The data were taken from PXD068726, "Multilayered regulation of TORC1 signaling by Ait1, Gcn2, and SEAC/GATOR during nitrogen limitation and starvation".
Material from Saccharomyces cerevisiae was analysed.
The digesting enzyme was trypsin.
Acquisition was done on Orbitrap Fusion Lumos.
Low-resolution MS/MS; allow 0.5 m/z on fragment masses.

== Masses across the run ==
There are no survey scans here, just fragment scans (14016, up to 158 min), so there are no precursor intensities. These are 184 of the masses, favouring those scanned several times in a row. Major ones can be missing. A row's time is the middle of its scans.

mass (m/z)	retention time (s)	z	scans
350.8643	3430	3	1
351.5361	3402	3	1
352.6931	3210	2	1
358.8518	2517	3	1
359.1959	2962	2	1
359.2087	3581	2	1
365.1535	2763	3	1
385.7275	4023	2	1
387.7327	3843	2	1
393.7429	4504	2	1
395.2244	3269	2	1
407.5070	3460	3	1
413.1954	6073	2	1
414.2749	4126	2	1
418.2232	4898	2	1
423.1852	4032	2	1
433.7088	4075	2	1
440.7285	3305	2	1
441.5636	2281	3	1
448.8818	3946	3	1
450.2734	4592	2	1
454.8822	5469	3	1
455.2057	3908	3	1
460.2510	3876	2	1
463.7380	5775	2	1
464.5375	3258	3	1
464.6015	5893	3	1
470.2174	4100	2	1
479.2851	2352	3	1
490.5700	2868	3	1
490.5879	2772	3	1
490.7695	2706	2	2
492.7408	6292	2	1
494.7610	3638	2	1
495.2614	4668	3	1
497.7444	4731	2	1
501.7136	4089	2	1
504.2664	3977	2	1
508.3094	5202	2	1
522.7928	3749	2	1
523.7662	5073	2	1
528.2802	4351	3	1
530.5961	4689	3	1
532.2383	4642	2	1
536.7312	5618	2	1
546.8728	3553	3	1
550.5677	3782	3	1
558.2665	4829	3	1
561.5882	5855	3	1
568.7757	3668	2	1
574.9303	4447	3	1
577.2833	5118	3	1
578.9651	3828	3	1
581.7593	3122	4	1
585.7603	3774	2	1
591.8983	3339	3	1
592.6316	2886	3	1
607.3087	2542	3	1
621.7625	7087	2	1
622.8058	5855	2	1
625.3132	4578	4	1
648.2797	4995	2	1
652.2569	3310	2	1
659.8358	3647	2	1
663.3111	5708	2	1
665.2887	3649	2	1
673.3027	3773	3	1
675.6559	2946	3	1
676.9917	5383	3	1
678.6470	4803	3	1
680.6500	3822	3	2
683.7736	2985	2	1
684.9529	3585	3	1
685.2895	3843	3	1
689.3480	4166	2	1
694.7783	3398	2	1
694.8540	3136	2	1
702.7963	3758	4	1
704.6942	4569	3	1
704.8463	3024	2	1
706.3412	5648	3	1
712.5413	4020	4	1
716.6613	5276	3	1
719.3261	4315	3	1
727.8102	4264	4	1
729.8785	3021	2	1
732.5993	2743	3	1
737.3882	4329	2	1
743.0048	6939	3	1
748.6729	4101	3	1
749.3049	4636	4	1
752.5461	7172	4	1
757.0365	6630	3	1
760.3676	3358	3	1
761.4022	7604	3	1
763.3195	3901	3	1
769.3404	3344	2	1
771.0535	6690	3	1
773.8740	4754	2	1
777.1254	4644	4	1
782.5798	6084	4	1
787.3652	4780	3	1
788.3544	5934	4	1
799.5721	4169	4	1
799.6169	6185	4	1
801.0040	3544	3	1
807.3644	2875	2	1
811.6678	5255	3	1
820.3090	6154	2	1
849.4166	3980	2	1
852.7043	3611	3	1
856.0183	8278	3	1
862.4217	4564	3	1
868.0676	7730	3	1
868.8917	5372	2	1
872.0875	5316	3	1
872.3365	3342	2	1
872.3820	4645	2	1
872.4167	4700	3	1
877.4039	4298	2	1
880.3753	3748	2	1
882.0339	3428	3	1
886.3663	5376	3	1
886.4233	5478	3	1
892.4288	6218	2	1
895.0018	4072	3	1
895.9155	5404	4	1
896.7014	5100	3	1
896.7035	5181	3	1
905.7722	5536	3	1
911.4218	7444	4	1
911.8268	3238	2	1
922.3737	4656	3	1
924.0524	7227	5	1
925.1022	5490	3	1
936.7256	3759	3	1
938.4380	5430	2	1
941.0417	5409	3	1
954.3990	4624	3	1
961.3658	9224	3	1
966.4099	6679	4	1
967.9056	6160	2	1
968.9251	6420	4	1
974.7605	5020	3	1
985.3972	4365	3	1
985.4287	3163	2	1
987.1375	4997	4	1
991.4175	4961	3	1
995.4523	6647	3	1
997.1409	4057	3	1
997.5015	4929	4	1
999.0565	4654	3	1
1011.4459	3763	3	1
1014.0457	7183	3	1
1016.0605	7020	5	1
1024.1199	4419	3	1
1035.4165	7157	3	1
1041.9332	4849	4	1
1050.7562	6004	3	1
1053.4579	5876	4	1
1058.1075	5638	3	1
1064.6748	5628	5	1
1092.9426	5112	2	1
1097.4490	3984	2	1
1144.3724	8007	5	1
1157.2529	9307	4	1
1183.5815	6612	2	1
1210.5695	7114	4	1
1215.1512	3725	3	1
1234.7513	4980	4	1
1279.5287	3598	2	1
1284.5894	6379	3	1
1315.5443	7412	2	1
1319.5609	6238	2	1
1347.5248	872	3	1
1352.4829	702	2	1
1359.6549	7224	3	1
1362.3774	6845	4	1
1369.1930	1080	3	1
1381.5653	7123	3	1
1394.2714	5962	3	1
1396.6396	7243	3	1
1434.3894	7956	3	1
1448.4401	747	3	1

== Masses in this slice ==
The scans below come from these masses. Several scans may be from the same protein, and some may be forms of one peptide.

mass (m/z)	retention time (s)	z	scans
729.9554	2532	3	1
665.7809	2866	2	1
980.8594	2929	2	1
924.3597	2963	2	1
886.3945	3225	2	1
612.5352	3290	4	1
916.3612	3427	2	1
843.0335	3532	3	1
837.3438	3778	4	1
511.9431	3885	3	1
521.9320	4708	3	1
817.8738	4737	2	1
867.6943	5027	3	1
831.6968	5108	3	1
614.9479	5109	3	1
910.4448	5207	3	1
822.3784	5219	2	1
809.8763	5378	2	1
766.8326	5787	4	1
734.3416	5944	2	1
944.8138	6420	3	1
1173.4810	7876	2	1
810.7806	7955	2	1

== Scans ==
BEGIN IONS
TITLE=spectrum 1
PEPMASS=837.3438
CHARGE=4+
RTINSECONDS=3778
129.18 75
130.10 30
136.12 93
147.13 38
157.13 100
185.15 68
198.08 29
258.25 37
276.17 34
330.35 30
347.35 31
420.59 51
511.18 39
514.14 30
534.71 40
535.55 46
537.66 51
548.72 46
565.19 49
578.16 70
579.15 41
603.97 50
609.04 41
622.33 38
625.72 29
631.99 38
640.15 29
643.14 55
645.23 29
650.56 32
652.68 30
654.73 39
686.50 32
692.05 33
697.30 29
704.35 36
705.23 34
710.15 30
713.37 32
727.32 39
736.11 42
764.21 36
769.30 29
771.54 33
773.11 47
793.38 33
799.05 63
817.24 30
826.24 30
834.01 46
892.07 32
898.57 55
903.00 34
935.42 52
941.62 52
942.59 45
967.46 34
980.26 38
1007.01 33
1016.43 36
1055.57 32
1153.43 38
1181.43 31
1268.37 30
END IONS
Peptide candidates:
#1 ALENNTNMHDQVS(ph)QAC(cam)SDSDRDQDSTAEK | tentative, 50%
#2 ALENNTNMHDQVSQAC(cam)S(ph)DSDRDQDSTAEK | doubtful, 25%
#3 ALENNTNMHDQVSQAC(cam)SDS(ph)DRDQDSTAEK | doubtful, 15%
#4 ALENNTNMHDQVSQAC(cam)SDSDRDQDS(ph)TAEK | doubtful, 5%
Protein: Silent chromatin protein ESC1 (ESC1, Q03661)
Assigned peaks (best match): y1 147.13, y2 276.17, y3 347.35, y6 650.56, b2 185.15, b6 643.14, b11 1268.37, y1-H2O 129.18, b16-H3PO4(2+) 898.57, a2 157.13

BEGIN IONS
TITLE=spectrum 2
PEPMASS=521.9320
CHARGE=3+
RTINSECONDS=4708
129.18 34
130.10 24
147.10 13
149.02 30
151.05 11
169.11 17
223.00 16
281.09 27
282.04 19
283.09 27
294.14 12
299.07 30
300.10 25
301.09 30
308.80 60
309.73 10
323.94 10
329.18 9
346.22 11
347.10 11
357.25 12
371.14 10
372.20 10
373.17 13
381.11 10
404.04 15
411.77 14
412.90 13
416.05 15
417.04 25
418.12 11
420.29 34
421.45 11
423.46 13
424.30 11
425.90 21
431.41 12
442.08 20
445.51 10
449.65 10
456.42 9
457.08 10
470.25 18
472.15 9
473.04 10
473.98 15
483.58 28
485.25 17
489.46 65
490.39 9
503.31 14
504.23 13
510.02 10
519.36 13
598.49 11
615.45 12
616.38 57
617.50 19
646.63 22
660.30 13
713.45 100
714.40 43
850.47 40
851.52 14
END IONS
Peptide candidates:
#1 RQSILDHPVGS(ph)FK | confident, 99%
Protein: Vacuolar amino acid transporter 1 (AVT1, P47082)
Assigned peaks: y1 147.10, y2 294.14, b4 485.25, b5 598.49, b6 713.45, b6(2+) 357.25, b7 850.47, b7(2+) 425.90, y4-H3PO4 420.29, y5-H3PO4 519.36, y6-H3PO4 616.38, y6-H3PO4(2+) 308.80, a1 or y1-H2O 129.18, p-H3PO4(3+) 489.46, y4-H3PO4 13C 421.45, y6-H3PO4 13C 617.50

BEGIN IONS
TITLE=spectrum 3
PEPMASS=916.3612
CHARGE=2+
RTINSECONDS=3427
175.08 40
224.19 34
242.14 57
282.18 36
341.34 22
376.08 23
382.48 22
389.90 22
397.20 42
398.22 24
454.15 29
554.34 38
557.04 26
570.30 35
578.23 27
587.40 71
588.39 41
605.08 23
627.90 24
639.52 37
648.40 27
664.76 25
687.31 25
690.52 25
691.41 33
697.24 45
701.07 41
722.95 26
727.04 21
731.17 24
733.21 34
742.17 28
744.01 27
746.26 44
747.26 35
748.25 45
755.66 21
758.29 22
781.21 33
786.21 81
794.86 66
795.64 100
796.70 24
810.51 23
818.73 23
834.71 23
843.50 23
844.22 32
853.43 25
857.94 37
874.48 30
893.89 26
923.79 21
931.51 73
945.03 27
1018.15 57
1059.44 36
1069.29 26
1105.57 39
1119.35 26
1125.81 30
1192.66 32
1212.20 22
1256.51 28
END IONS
Peptide candidates:
#1 SGPPSDSSSGSMS(ph)PNSNR isolated at M+1 | leaning, 80%
#2 SGPPSDSSSGS(ph)MSPNSNR isolated at M+1 | doubtful, 10%
Protein: Protein SOK2 (SOK2, P53438)
Assigned peaks (best match): y1 175.08, y3 376.08, y5 587.40, y15(2+) 795.64, y16(2+) 844.22, b3 242.14, y8-H3PO4 874.48, y9-H3PO4 931.51, y11-H3PO4 1105.57, y12-H3PO4 1192.66, b3-H2O 224.19, b8-H2O 697.24, b12-H2O 1059.44, a8 687.31

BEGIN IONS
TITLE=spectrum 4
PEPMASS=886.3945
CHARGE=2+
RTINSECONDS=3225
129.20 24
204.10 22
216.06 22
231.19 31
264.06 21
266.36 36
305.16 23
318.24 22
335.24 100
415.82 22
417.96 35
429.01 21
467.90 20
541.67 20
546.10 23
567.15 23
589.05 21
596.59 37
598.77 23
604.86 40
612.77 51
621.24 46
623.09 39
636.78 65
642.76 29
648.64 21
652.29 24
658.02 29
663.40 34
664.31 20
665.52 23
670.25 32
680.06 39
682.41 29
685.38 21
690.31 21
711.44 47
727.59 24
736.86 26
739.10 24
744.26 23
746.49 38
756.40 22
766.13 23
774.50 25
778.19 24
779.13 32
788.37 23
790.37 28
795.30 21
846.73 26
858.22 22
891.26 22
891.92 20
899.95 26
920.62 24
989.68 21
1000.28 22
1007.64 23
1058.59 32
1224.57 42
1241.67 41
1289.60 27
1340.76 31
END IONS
Peptide candidates:
#1 KHS(ph)PPSS(ph)PSSTTTLGK | tentative, 55%
#2 KHS(ph)PPSSPSSTT(ph)TLGK | doubtful, 10%
#3 KHS(ph)PPS(ph)SPSSTTTLGK | doubtful, 10%
Protein: Enhancer of mRNA-decapping protein 1 (EDC1, P53080), if the peptide is right
Assigned peaks (best match): y2 204.10, y10 1058.59, y13(2+) 670.25, b2 266.36, y1-H2O 129.20, y13-H3PO4 1241.67, b3-H3PO4 335.24

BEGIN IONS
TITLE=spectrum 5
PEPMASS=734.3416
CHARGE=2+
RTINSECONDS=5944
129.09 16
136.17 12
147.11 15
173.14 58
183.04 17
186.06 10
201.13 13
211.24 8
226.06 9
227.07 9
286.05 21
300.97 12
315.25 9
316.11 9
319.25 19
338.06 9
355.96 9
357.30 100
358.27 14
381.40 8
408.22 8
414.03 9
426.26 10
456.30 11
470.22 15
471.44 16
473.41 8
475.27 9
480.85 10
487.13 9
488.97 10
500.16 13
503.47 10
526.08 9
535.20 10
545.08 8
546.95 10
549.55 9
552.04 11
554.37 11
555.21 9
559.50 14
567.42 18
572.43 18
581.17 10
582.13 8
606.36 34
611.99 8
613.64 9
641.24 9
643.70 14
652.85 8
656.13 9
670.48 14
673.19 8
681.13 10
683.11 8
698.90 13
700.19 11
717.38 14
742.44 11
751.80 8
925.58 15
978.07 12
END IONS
Peptide candidates:
#1 SLDES(ph)EEQIPLK | fairly confident, 95%
Protein: Silent chromatin protein ESC1 (ESC1, Q03661)
Assigned peaks: y1 147.11, y3 357.30, y4 470.22, b2 201.13, b3 316.11, y1-H2O 129.09, y8-H3PO4 925.58, b2-H2O 183.04, a2 173.14, y3 13C 358.27

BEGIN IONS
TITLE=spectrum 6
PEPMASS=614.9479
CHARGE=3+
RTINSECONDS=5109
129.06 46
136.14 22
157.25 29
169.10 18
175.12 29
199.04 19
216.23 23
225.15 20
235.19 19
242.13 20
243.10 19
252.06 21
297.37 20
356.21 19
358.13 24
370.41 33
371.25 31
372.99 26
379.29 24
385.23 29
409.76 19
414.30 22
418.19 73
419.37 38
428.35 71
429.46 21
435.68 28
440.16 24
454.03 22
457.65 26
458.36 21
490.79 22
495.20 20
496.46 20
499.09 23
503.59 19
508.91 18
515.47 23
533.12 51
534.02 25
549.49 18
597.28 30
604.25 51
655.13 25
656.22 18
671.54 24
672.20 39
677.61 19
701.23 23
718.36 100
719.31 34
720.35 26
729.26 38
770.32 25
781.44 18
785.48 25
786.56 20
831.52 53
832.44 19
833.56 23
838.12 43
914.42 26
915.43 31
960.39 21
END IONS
Peptide candidates:
#1 ANS(ph)FRNIELNADNER | confident, 99%
Protein: Vacuolar amino acid transporter 1 (AVT1, P47082)
Assigned peaks: y1 175.12, y3 418.19, y4 533.12, y5 604.25, y6 718.36, y7 831.52, y8 960.39, y11(2+) 672.20, y6-NH3 701.23, b2-NH3 169.10, b8-H3PO4 914.42, b8-H3PO4(2+) 457.65, b6 or b13(2+) 770.32, y6 13C 719.31, y7 13C 832.44

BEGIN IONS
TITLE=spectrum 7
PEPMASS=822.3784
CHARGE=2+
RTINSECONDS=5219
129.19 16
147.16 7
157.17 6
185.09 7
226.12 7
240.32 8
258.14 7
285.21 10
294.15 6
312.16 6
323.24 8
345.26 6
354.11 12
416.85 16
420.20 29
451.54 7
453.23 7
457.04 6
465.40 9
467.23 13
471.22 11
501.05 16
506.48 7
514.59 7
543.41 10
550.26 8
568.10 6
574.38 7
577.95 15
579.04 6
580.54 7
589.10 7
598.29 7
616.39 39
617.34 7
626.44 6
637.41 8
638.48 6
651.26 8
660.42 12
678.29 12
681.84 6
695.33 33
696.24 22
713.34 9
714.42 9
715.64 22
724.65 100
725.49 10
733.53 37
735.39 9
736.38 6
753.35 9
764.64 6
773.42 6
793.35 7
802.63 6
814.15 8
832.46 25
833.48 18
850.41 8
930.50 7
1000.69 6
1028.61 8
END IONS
Compared with scan 2, this peptide measures about 79.97 Da heavier. The peaks in common include scan 2's y1 and y2. Moved by the same mass: that scan's b5 to 678.29, b6 to 793.35, b7 to 930.50.
Peptide candidates:
#1 RQS(ph)ILDHPVGS(ph)FK | confident, 99%
Protein: Vacuolar amino acid transporter 1 (AVT1, P47082)
Assigned peaks: y1 147.16, y2 294.15, b2 285.21, b5 678.29, b6 793.35, b7 930.50, y4-H3PO4 420.20, y6-H3PO4 616.39, y7-H3PO4 753.35, y12-H2O(2+) 735.39, b3-H3PO4 354.11, b4-H3PO4 467.23, b5-H3PO4 580.54, b5-H2O 660.42, b7-H3PO4 832.46, b7-H3PO4(2+) 416.85, b8-H3PO4(2+) 465.40, b9-H3PO4 1028.61, b10-H3PO4(2+) 543.41, a1 or y1-H2O 129.19, b6-H3PO4 or y12-H3PO4(2+) 695.33

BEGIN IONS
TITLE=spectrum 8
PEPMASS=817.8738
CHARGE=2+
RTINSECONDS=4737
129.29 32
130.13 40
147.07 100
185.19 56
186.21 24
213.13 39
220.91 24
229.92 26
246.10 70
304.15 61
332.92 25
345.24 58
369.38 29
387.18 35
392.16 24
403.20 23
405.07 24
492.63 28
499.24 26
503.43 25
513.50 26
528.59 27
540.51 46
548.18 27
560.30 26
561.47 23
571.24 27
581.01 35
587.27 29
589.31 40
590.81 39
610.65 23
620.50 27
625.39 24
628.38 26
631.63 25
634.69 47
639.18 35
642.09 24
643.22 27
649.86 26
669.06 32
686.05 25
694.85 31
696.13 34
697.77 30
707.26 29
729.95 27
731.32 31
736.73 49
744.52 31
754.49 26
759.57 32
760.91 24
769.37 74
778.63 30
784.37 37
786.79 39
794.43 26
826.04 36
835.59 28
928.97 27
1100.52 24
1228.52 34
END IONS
Peptide candidates:
#1 RFTNNDM(ox)DS(ph)IVVK | fairly confident, 90%
#2 RFT(ph)NNDM(ox)DSIVVK | doubtful, 5%
Protein: Vacuolar amino acid transporter 1 (AVT1, P47082)
Assigned peaks (best match): y1 147.07, y2 246.10, y3 345.24, y5 625.39, b2 304.15, b3 405.07, b9(2+) 589.31, b3-H2O 387.18, b9-H3PO4(2+) 540.51, b12-H3PO4(2+) 696.13, p-H3PO4(2+) 769.37

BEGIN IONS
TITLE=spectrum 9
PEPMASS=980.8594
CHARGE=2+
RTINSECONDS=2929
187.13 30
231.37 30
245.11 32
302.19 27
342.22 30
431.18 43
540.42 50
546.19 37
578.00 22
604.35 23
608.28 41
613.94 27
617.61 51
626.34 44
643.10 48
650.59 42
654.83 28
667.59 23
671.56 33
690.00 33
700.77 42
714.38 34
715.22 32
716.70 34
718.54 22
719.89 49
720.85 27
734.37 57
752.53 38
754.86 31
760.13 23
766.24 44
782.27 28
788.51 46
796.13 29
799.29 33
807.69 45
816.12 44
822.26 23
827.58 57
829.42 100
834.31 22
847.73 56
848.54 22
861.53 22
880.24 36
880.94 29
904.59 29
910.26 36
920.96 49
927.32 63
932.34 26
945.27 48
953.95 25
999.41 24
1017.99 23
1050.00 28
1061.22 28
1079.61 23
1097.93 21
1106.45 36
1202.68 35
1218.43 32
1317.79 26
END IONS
Peptide candidates:
#1 DDADEDEEDPDTRS(ph)SGK | doubtful, 35%
#2 DDADEDEEDPDT(ph)RSSGK | doubtful, 25%
#3 DDADEDEEDPDTRSS(ph)GK | doubtful, 20%
Protein: V-type proton ATPase subunit B (VMA2, P16140)
Assigned peaks (best match): y8 927.32, b3 302.19, b5 546.19, y2-NH3 187.13, y8-H3PO4 829.42, b6-H2O 643.10, p-H3PO4(2+) 932.34

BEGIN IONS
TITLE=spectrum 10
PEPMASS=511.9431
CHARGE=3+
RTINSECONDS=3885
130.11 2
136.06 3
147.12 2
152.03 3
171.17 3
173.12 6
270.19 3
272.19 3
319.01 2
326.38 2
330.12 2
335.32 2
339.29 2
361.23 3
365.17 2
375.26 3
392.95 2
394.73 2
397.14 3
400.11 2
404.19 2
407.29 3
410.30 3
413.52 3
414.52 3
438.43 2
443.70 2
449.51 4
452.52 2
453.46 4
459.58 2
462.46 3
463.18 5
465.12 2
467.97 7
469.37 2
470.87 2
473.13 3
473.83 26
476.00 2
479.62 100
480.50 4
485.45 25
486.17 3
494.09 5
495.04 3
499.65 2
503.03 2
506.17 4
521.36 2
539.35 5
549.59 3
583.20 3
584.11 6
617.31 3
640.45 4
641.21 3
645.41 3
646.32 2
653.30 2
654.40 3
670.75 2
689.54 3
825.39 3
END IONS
Peptide candidates:
#1 RLS(ph)VTLNNAGRPR | fairly confident, 95%
Protein: Vacuolar amino acid transporter 1 (AVT1, P47082)
Assigned peaks: y2 272.19, y4 485.45, b3-H3PO4 339.29, p-H3PO4(3+) 479.62

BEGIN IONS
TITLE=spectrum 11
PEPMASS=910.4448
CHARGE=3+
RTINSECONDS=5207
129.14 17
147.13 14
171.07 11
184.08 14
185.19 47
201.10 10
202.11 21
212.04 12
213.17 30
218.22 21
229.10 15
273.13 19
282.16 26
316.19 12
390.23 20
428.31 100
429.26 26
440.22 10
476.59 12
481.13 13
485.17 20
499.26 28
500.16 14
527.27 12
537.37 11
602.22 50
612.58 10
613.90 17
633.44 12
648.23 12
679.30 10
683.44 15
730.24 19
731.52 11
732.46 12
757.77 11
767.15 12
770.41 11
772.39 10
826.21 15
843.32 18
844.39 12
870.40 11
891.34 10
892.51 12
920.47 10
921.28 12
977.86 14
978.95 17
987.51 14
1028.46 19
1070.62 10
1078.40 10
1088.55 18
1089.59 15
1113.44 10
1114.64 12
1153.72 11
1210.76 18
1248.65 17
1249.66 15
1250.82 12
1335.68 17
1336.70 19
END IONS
Peptide candidates:
#1 NNSTSATVDGDELSQGPNVLKPDSQR | confident, 99%
Protein: Bis(5'-adenosyl)-triphosphatase (HNT2, P49775)
Assigned peaks: y3 390.23, y5 602.22, y6 730.24, y7 843.32, y10 1153.72, y11 1210.76, y14(2+) 770.41, y17(2+) 920.47, y18(2+) 977.86, y20(2+) 1078.40, b2 229.10, b3 316.19, b2-NH3 212.04, a2 201.10, a7 648.23, y21(2+) or b22(2+) 1113.44, y7 13C 844.39

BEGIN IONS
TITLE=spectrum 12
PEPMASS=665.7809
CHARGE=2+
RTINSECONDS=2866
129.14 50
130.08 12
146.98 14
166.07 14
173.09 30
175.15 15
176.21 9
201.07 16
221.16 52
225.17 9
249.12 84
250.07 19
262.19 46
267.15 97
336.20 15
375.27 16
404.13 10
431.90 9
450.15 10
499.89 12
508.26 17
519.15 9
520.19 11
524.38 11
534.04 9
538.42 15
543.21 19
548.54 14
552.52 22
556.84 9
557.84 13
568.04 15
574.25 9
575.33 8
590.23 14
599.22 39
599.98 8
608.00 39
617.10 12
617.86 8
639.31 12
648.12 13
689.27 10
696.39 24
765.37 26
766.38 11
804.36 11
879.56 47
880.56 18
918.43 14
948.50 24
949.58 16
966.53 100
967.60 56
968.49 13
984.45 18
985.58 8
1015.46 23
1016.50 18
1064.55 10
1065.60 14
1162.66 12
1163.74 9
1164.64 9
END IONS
Peptide candidates:
#1 EHSNS(ph)GTYISR | leaning, 70%
#2 EHS(ph)NSGTYISR | doubtful, 25%
Protein: Protein PAL1 (PAL1, Q05518)
Assigned peaks (best match): y1 175.15, y2 262.19, y3 375.27, y4 538.42, y5 639.31, y6 696.39, y9 1064.55, b2 267.15, y7-H3PO4 765.37, y8-H3PO4 879.56, y9-H3PO4 966.53, y10-H3PO4(2+) 552.52, b2-H2O 249.12, b3-H2O 336.20, b4-H2O 450.15, y7-H3PO4 13C 766.38, y8-H3PO4 13C 880.56, y9-H3PO4 13C 967.60

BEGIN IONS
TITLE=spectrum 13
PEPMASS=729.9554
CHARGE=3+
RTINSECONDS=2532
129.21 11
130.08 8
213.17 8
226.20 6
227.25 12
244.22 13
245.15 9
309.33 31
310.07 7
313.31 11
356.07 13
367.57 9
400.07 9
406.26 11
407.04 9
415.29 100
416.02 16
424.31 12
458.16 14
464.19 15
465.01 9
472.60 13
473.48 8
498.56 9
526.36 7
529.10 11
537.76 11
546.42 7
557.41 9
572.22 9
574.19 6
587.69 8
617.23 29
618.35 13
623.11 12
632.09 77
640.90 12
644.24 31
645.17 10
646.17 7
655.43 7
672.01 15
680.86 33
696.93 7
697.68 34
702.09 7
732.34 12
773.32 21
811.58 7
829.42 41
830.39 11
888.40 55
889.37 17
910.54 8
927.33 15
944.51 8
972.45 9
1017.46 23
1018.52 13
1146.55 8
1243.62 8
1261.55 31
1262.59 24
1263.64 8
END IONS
Peptide candidates:
#1 ARDDADEDEEDPDT(ph)RSSGK | fairly confident, 85%
#2 ARDDADEDEEDPDTRS(ph)SGK | doubtful, 5%
Protein: V-type proton ATPase subunit B (VMA2, P16140)
Assigned peaks (best match): y7(2+) 416.02, y8 927.33, y8(2+) 464.19, b4 458.16, b5 529.10, b6 644.24, b7 773.32, b8 888.40, b9 1017.46, b10 1146.55, b10(2+) 574.19, b11 1261.55, y1-H2O 129.21, y6-H3PO4 617.23, y6-H3PO4(2+) 309.33, y7-H3PO4 732.34, y8-H3PO4 829.42, y8-NH3 910.54, y8-H3PO4(2+) 415.29, y12(3+) or y9-H3PO4(2+) 472.60, b18-H3PO4(2+) or y17-NH3(2+) 972.45, p-H3PO4(3+) 697.68, y6-H3PO4 13C 618.35, b6 13C 645.17, b8 13C 889.37, b9 13C 1018.52, b11 13C 1262.59

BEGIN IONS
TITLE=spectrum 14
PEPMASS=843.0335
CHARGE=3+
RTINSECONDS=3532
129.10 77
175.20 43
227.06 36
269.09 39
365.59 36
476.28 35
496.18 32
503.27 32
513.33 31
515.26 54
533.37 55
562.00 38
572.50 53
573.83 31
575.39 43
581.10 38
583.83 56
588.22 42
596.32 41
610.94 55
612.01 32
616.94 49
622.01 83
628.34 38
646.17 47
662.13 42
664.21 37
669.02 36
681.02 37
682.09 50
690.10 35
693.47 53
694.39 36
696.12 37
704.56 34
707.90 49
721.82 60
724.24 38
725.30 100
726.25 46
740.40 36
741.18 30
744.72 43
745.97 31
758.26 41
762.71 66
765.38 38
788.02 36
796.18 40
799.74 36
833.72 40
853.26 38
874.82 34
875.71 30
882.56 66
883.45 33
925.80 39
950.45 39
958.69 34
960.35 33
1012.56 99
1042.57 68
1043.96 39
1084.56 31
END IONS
Peptide candidates:
#1 KT(ph)SVS(ph)TNAENDHASSLHEGNLR | doubtful, 25%
#2 KTS(ph)VS(ph)TNAENDHASSLHEGNLR | doubtful, 20%
#3 KT(ph)SVST(ph)NAENDHASSLHEGNLR | doubtful, 15%
#4 KTS(ph)VST(ph)NAENDHASSLHEGNLR | doubtful, 10%
Protein: Increased rDNA silencing protein 4 (IRS4, P36115), if the peptide is right
Assigned peaks (best match): y1 175.20, y5 588.22, y9 1012.56, y11(2+) 610.94, y16(2+) 882.56, b4 496.18, b13(2+) 758.26, y6 or y13(2+) 725.30

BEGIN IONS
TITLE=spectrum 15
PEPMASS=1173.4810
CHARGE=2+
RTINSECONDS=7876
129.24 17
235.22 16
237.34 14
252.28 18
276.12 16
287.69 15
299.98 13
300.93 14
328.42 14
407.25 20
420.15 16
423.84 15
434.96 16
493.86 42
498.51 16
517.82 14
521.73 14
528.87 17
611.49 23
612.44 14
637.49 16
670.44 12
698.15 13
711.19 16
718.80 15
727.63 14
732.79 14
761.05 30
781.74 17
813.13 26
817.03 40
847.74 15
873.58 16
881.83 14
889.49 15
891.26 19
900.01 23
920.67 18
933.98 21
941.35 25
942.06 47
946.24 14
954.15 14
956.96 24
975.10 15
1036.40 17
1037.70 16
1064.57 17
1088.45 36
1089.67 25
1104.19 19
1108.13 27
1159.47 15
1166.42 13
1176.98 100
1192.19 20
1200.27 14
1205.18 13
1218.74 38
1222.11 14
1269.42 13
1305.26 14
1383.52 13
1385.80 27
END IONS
Peptide candidates:
#1 GSAFS(ph)PDDSVSQFQSDGFMTR | tentative, 50%
#2 GSAFSPDDSVS(ph)QFQSDGFMTR | doubtful, 30%
#3 GSAFSPDDS(ph)VSQFQSDGFMTR | doubtful, 5%
Protein: Vacuolar amino acid transporter 1 (AVT1, P47082)
Assigned peaks (best match): y2 276.12, y3 407.25, y5 611.49, y7 813.13, y8 941.35, y9 1088.45

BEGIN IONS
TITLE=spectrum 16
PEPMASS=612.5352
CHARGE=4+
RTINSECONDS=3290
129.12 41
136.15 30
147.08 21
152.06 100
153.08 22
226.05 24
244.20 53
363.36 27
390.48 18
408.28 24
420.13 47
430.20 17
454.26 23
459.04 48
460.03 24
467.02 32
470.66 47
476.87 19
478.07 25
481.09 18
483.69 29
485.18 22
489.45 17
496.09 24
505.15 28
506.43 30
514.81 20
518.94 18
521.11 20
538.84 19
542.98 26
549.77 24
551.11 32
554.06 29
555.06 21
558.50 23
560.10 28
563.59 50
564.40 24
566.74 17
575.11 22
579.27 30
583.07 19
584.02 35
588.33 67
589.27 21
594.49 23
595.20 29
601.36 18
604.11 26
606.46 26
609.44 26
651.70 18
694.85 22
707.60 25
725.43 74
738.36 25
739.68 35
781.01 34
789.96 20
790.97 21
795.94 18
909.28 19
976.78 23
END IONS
Peptide candidates:
#1 KTSVSTNAENDHASS(ph)LHEGNLR | doubtful, 25%
#2 KT(ph)SVSTNAENDHASSLHEGNLR | doubtful, 25%
#3 KTS(ph)VSTNAENDHASSLHEGNLR | doubtful, 15%
#4 KTSVS(ph)TNAENDHASSLHEGNLR | doubtful, 10%
Protein: Increased rDNA silencing protein 4 (IRS4, P36115), if the peptide is right
Assigned peaks (best match): y4 459.04, y6 725.43, y6(2+) 363.36, y14-H3PO4(2+) 781.01

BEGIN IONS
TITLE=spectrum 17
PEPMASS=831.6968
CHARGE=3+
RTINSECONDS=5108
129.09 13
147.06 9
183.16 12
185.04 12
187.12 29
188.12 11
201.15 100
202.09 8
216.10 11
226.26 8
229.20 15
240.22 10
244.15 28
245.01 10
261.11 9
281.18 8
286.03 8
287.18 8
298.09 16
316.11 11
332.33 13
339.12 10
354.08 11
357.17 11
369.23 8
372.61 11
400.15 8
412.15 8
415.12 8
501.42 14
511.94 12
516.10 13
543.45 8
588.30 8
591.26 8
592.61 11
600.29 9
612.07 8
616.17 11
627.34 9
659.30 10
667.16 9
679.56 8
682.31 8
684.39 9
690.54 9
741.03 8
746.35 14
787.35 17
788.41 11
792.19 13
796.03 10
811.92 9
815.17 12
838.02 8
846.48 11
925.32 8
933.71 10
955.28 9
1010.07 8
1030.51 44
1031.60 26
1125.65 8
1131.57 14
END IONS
Peptide candidates:
#1 DISANTTTS(ph)FDETPSTEDEKPK | doubtful, 35%
#2 DISANT(ph)TTSFDETPSTEDEKPK | doubtful, 20%
#3 DIS(ph)ANTTTSFDETPSTEDEKPK | doubtful, 10%
#4 DISANTTTSFDET(ph)PSTEDEKPK | doubtful, 10%
Protein: Uncharacterized protein YPR148C (YPR148C, Q06523), if the peptide is right
Assigned peaks (best match): y1 147.06, y2 244.15, y4 501.42, y5 616.17, y7 846.48, y8 933.71, y9 1030.51, y10 1131.57, b2 229.20, b3 316.11, y1-H2O 129.09, y2-H2O 226.26, y12-H2O(2+) 679.56, b3-H2O 298.09, b4-H2O 369.23, b8-NH3 787.35, a2 201.15, b8-NH3 13C 788.41, y9 13C 1031.60

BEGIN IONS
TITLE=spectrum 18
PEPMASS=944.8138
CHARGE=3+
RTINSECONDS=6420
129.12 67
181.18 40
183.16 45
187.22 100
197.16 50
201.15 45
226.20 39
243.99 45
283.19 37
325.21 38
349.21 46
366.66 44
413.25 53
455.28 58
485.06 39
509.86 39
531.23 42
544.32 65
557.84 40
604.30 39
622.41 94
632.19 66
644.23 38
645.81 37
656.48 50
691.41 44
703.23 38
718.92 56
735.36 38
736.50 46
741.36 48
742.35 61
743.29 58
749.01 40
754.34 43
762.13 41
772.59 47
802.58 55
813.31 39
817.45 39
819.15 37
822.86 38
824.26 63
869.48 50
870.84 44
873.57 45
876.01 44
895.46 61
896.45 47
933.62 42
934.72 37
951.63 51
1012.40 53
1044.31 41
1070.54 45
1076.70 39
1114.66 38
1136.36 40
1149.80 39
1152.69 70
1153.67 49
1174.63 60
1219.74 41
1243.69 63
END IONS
Peptide candidates:
#1 T(ph)PNAVYREENSPIQSPVQPILSSPK isolated at M+1 | leaning, 75%
#2 TPNAVYREENS(ph)PIQSPVQPILSSPK isolated at M+1 | doubtful, 10%
Protein: Inner kinetochore subunit AME1 (AME1, P38313)
Assigned peaks (best match): y2 243.99, y5 531.23, y6 644.23, y7 741.36, y8 869.48, y11 1152.69, y1-H2O 129.12, y11 13C 1153.67

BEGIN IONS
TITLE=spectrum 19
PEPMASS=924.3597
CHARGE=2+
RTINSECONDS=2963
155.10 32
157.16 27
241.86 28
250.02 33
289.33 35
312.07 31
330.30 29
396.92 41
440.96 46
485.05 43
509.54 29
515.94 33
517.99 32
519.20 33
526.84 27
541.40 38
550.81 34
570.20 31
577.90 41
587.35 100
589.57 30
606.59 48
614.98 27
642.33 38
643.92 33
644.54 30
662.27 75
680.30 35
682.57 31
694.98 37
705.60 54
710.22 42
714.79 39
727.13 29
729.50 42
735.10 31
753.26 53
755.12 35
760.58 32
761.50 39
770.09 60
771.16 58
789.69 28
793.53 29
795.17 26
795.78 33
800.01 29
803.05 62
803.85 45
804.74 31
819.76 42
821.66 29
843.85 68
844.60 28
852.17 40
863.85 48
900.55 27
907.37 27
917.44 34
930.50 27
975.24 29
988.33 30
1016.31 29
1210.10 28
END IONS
Peptide candidates:
#1 SGPPSDSSSGSM(ox)S(ph)PNSNR isolated at M+1 | tentative, 45%
#2 SGPPSDSSSGS(ph)M(ox)SPNSNR isolated at M+1 | doubtful, 10%
#3 SGPPSDSS(ph)SGSM(ox)SPNSNR isolated at M+1 | doubtful, 5%
Protein: Protein SOK2 (SOK2, P53438), if the peptide is right
Assigned peaks (best match): y2 289.33, y5 587.35, y8 988.33, y14(2+) 755.12, b3 241.86, b6 541.40, y1-H2O 157.16

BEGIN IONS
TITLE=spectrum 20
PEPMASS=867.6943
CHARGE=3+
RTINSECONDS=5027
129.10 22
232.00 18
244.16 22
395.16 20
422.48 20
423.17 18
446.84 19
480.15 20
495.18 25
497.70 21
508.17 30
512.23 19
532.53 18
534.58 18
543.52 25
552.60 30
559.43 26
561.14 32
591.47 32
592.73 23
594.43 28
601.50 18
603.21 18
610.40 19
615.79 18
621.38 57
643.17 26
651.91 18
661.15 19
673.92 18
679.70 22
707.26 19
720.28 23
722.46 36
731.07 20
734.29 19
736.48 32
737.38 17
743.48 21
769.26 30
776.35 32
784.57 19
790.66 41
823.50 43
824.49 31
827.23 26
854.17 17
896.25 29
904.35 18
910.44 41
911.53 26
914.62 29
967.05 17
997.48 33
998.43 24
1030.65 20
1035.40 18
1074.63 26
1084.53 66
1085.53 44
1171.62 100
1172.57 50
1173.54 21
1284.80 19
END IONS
Peptide candidates:
#1 GS(ph)NSNSS(ph)RHDNLSSSSSDIIYGR isolated at M+1 | doubtful, 25%
#2 GSNS(ph)NSS(ph)RHDNLSSSSSDIIYGR isolated at M+1 | doubtful, 25%
#3 GS(ph)NSNS(ph)SRHDNLSSSSSDIIYGR isolated at M+1 | doubtful, 15%
#4 GS(ph)NS(ph)NSSRHDNLSSSSSDIIYGR isolated at M+1 | doubtful, 15%
Protein: Protein CCC1 (CCC1, P47818), if the peptide is right
Assigned peaks (best match): y2 232.00, y3 395.16, y4 508.17, y5 621.38, y6 736.48, y7 823.50, y8 910.44, y9 997.48, y10 1084.53, y11 1171.62, y12(2+) 643.17, y16(2+) 904.35, b21(3+) 790.66, b9-H3PO4(2+) 495.18, y6 13C 737.38, y8 13C 911.53, y9 13C 998.43, y10 13C 1085.53, y11 13C 1172.57

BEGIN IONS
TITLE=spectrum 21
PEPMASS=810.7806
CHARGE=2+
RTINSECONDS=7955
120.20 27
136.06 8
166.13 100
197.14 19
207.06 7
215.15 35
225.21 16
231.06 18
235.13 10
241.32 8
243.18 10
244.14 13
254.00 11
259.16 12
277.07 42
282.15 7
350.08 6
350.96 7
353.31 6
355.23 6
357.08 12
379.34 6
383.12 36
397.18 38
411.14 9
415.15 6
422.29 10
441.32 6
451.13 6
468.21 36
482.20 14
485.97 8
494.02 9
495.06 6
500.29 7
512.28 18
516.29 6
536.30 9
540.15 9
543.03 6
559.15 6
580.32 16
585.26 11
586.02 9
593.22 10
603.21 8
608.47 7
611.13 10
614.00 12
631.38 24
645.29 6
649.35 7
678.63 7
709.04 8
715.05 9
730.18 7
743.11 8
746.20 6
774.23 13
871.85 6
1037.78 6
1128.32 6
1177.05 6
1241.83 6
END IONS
Peptide candidates:
#1 ELGDAYVS(ph)S(ph)DEEF | fairly confident, 95%
Protein: Elongation factor 3A (YEF3, P16521)
Assigned peaks: y1 166.13, b2 243.18, b4 415.15, b6 649.35, y2-H2O 277.07, y5-H3PO4 608.47, b2-H2O 225.21, b3-H2O 282.15, b4-H2O 397.18, b5-H2O 468.21, b6-H2O 631.38, a2 215.15, Imm-F 120.20, Imm-Y 136.06

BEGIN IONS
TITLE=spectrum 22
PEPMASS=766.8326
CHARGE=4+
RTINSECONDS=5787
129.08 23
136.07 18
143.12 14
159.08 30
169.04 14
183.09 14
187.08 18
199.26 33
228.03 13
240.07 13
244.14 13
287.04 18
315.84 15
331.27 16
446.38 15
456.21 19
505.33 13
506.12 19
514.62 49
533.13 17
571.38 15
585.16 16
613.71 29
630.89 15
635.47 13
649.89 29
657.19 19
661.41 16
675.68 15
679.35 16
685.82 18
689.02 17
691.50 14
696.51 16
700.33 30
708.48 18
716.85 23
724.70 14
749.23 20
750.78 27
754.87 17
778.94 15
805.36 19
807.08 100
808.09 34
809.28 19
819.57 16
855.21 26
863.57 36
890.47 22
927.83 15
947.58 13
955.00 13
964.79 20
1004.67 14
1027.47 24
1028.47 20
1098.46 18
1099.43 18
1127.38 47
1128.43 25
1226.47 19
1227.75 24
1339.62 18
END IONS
Peptide candidates:
#1 ERDS(ph)DEDEAVILGGVTAEAHNDNGNNSR | confident, 99%
Protein: Silent chromatin protein ESC1 (ESC1, Q03661)
Assigned peaks: y6 661.41, y6(2+) 331.27, y8 890.47, y9 1027.47, y10 1098.46, y12(2+) 649.89, y13(2+) 700.33, y16(2+) 807.08, y17(2+) 863.57, b9 1127.38, b10 1226.47, b11 1339.62, y2-H2O 244.14, a9 1099.43, b10(2+) or y18(3+) 613.71, b9 13C 1128.43

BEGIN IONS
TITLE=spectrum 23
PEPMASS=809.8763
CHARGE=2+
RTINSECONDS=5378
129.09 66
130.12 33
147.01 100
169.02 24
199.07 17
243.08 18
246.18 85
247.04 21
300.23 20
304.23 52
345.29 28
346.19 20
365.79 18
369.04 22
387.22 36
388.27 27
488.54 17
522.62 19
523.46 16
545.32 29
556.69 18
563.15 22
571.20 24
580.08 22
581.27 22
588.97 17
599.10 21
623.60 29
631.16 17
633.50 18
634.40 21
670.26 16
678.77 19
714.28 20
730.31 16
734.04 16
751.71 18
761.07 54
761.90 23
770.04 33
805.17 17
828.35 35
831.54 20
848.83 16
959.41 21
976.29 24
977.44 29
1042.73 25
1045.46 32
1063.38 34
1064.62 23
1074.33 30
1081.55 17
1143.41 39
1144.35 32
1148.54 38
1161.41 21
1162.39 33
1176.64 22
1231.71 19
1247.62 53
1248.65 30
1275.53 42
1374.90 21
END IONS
Against scan 8, this peptide measures about 15.99 Da lighter. The peaks in common include that scan's b2, y1, y2 and y3.
Peptide candidates:
#1 RFT(ph)NNDMDSIVVK | confident, 99%
Protein: Vacuolar amino acid transporter 1 (AVT1, P47082)
Assigned peaks: y1 147.01, y2 246.18, y3 345.29, y5 545.32, b2 304.23, b4 599.10, b6 828.35, b7 959.41, b8 1074.33, b9 1161.41, b3-H3PO4 387.22, b6-H3PO4 730.31, b6-H3PO4(2+) 365.79, b9-H3PO4 1063.38, b9-H2O 1143.41, b10-H3PO4 1176.64, b10-H3PO4(2+) 588.97, b11-H3PO4 1275.53, a1 129.09, a4 571.20, p-H3PO4(2+) 761.07, b9-H2O 13C 1144.35

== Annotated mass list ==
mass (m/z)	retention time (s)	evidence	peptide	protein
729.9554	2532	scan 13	ARDDADEDEEDPDT(ph)RSSGK (site uncertain)	VMA2
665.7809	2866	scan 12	EHSNS(ph)GTYISR (site uncertain)	PAL1
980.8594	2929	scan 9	DDADEDEEDPDTRS(ph)SGK (site uncertain)	VMA2
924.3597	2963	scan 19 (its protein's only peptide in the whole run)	SGPPSDSSSGSM(ox)S(ph)PNSNR isolated at M+1 (only a guess)	SOK2, if the peptide is right (rests on one peptide)
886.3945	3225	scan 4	KHS(ph)PPSS(ph)PSSTTTLGK (uncertain)	EDC1, if the peptide is right
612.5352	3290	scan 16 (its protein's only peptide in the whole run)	KTSVSTNAENDHASS(ph)LHEGNLR (only a guess)	IRS4, if the peptide is right (rests on one peptide)
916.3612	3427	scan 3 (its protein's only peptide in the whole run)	SGPPSDSSSGSMS(ph)PNSNR isolated at M+1 (site uncertain)	SOK2 (rests on one peptide)
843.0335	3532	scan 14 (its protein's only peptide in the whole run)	KT(ph)SVS(ph)TNAENDHASSLHEGNLR (only a guess)	IRS4, if the peptide is right (rests on one peptide)
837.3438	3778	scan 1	ALENNTNMHDQVS(ph)QAC(cam)SDSDRDQDSTAEK (site uncertain)	ESC1
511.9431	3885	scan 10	RLS(ph)VTLNNAGRPR	AVT1
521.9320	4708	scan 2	RQSILDHPVGS(ph)FK	AVT1
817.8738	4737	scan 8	RFTNNDM(ox)DS(ph)IVVK (site uncertain)	AVT1
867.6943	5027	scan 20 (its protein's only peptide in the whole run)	GS(ph)NSNSS(ph)RHDNLSSSSSDIIYGR isolated at M+1 (only a guess)	CCC1, if the peptide is right (rests on one peptide)
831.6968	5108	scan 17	DISANTTTS(ph)FDETPSTEDEKPK (only a guess)	YPR148C, if the peptide is right
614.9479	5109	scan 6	ANS(ph)FRNIELNADNER	AVT1
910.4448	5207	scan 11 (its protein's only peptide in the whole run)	NNSTSATVDGDELSQGPNVLKPDSQR	HNT2 (rests on one peptide)
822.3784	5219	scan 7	RQS(ph)ILDHPVGS(ph)FK	AVT1
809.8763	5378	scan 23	RFT(ph)NNDMDSIVVK	AVT1
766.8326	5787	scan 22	ERDS(ph)DEDEAVILGGVTAEAHNDNGNNSR	ESC1
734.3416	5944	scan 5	SLDES(ph)EEQIPLK	ESC1
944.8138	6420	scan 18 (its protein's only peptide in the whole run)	T(ph)PNAVYREENSPIQSPVQPILSSPK isolated at M+1 (site uncertain)	AME1 (rests on one peptide)
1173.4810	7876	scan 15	GSAFS(ph)PDDSVSQFQSDGFMTR (site uncertain)	AVT1
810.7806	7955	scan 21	ELGDAYVS(ph)S(ph)DEEF	YEF3

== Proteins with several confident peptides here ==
- Scans 1, 5 and 22: 3 peptides of Silent chromatin protein ESC1 (ESC1, Q03661). These scans cover residues 579-590, 1080-1108 and 1211-1238 of its 1658 residues.
- Scans 2, 6, 7, 8, 10, 15 and 23: 5 peptides of Vacuolar amino acid transporter 1 (AVT1, P47082). These scans cover residues 27-60, 75-89, 113-125 and 179-191 of its 602 residues.
- Scans 9 and 13: 2 peptides of V-type proton ATPase subunit B (VMA2, P16140). These scans cover residues 488-506 of its 517 residues.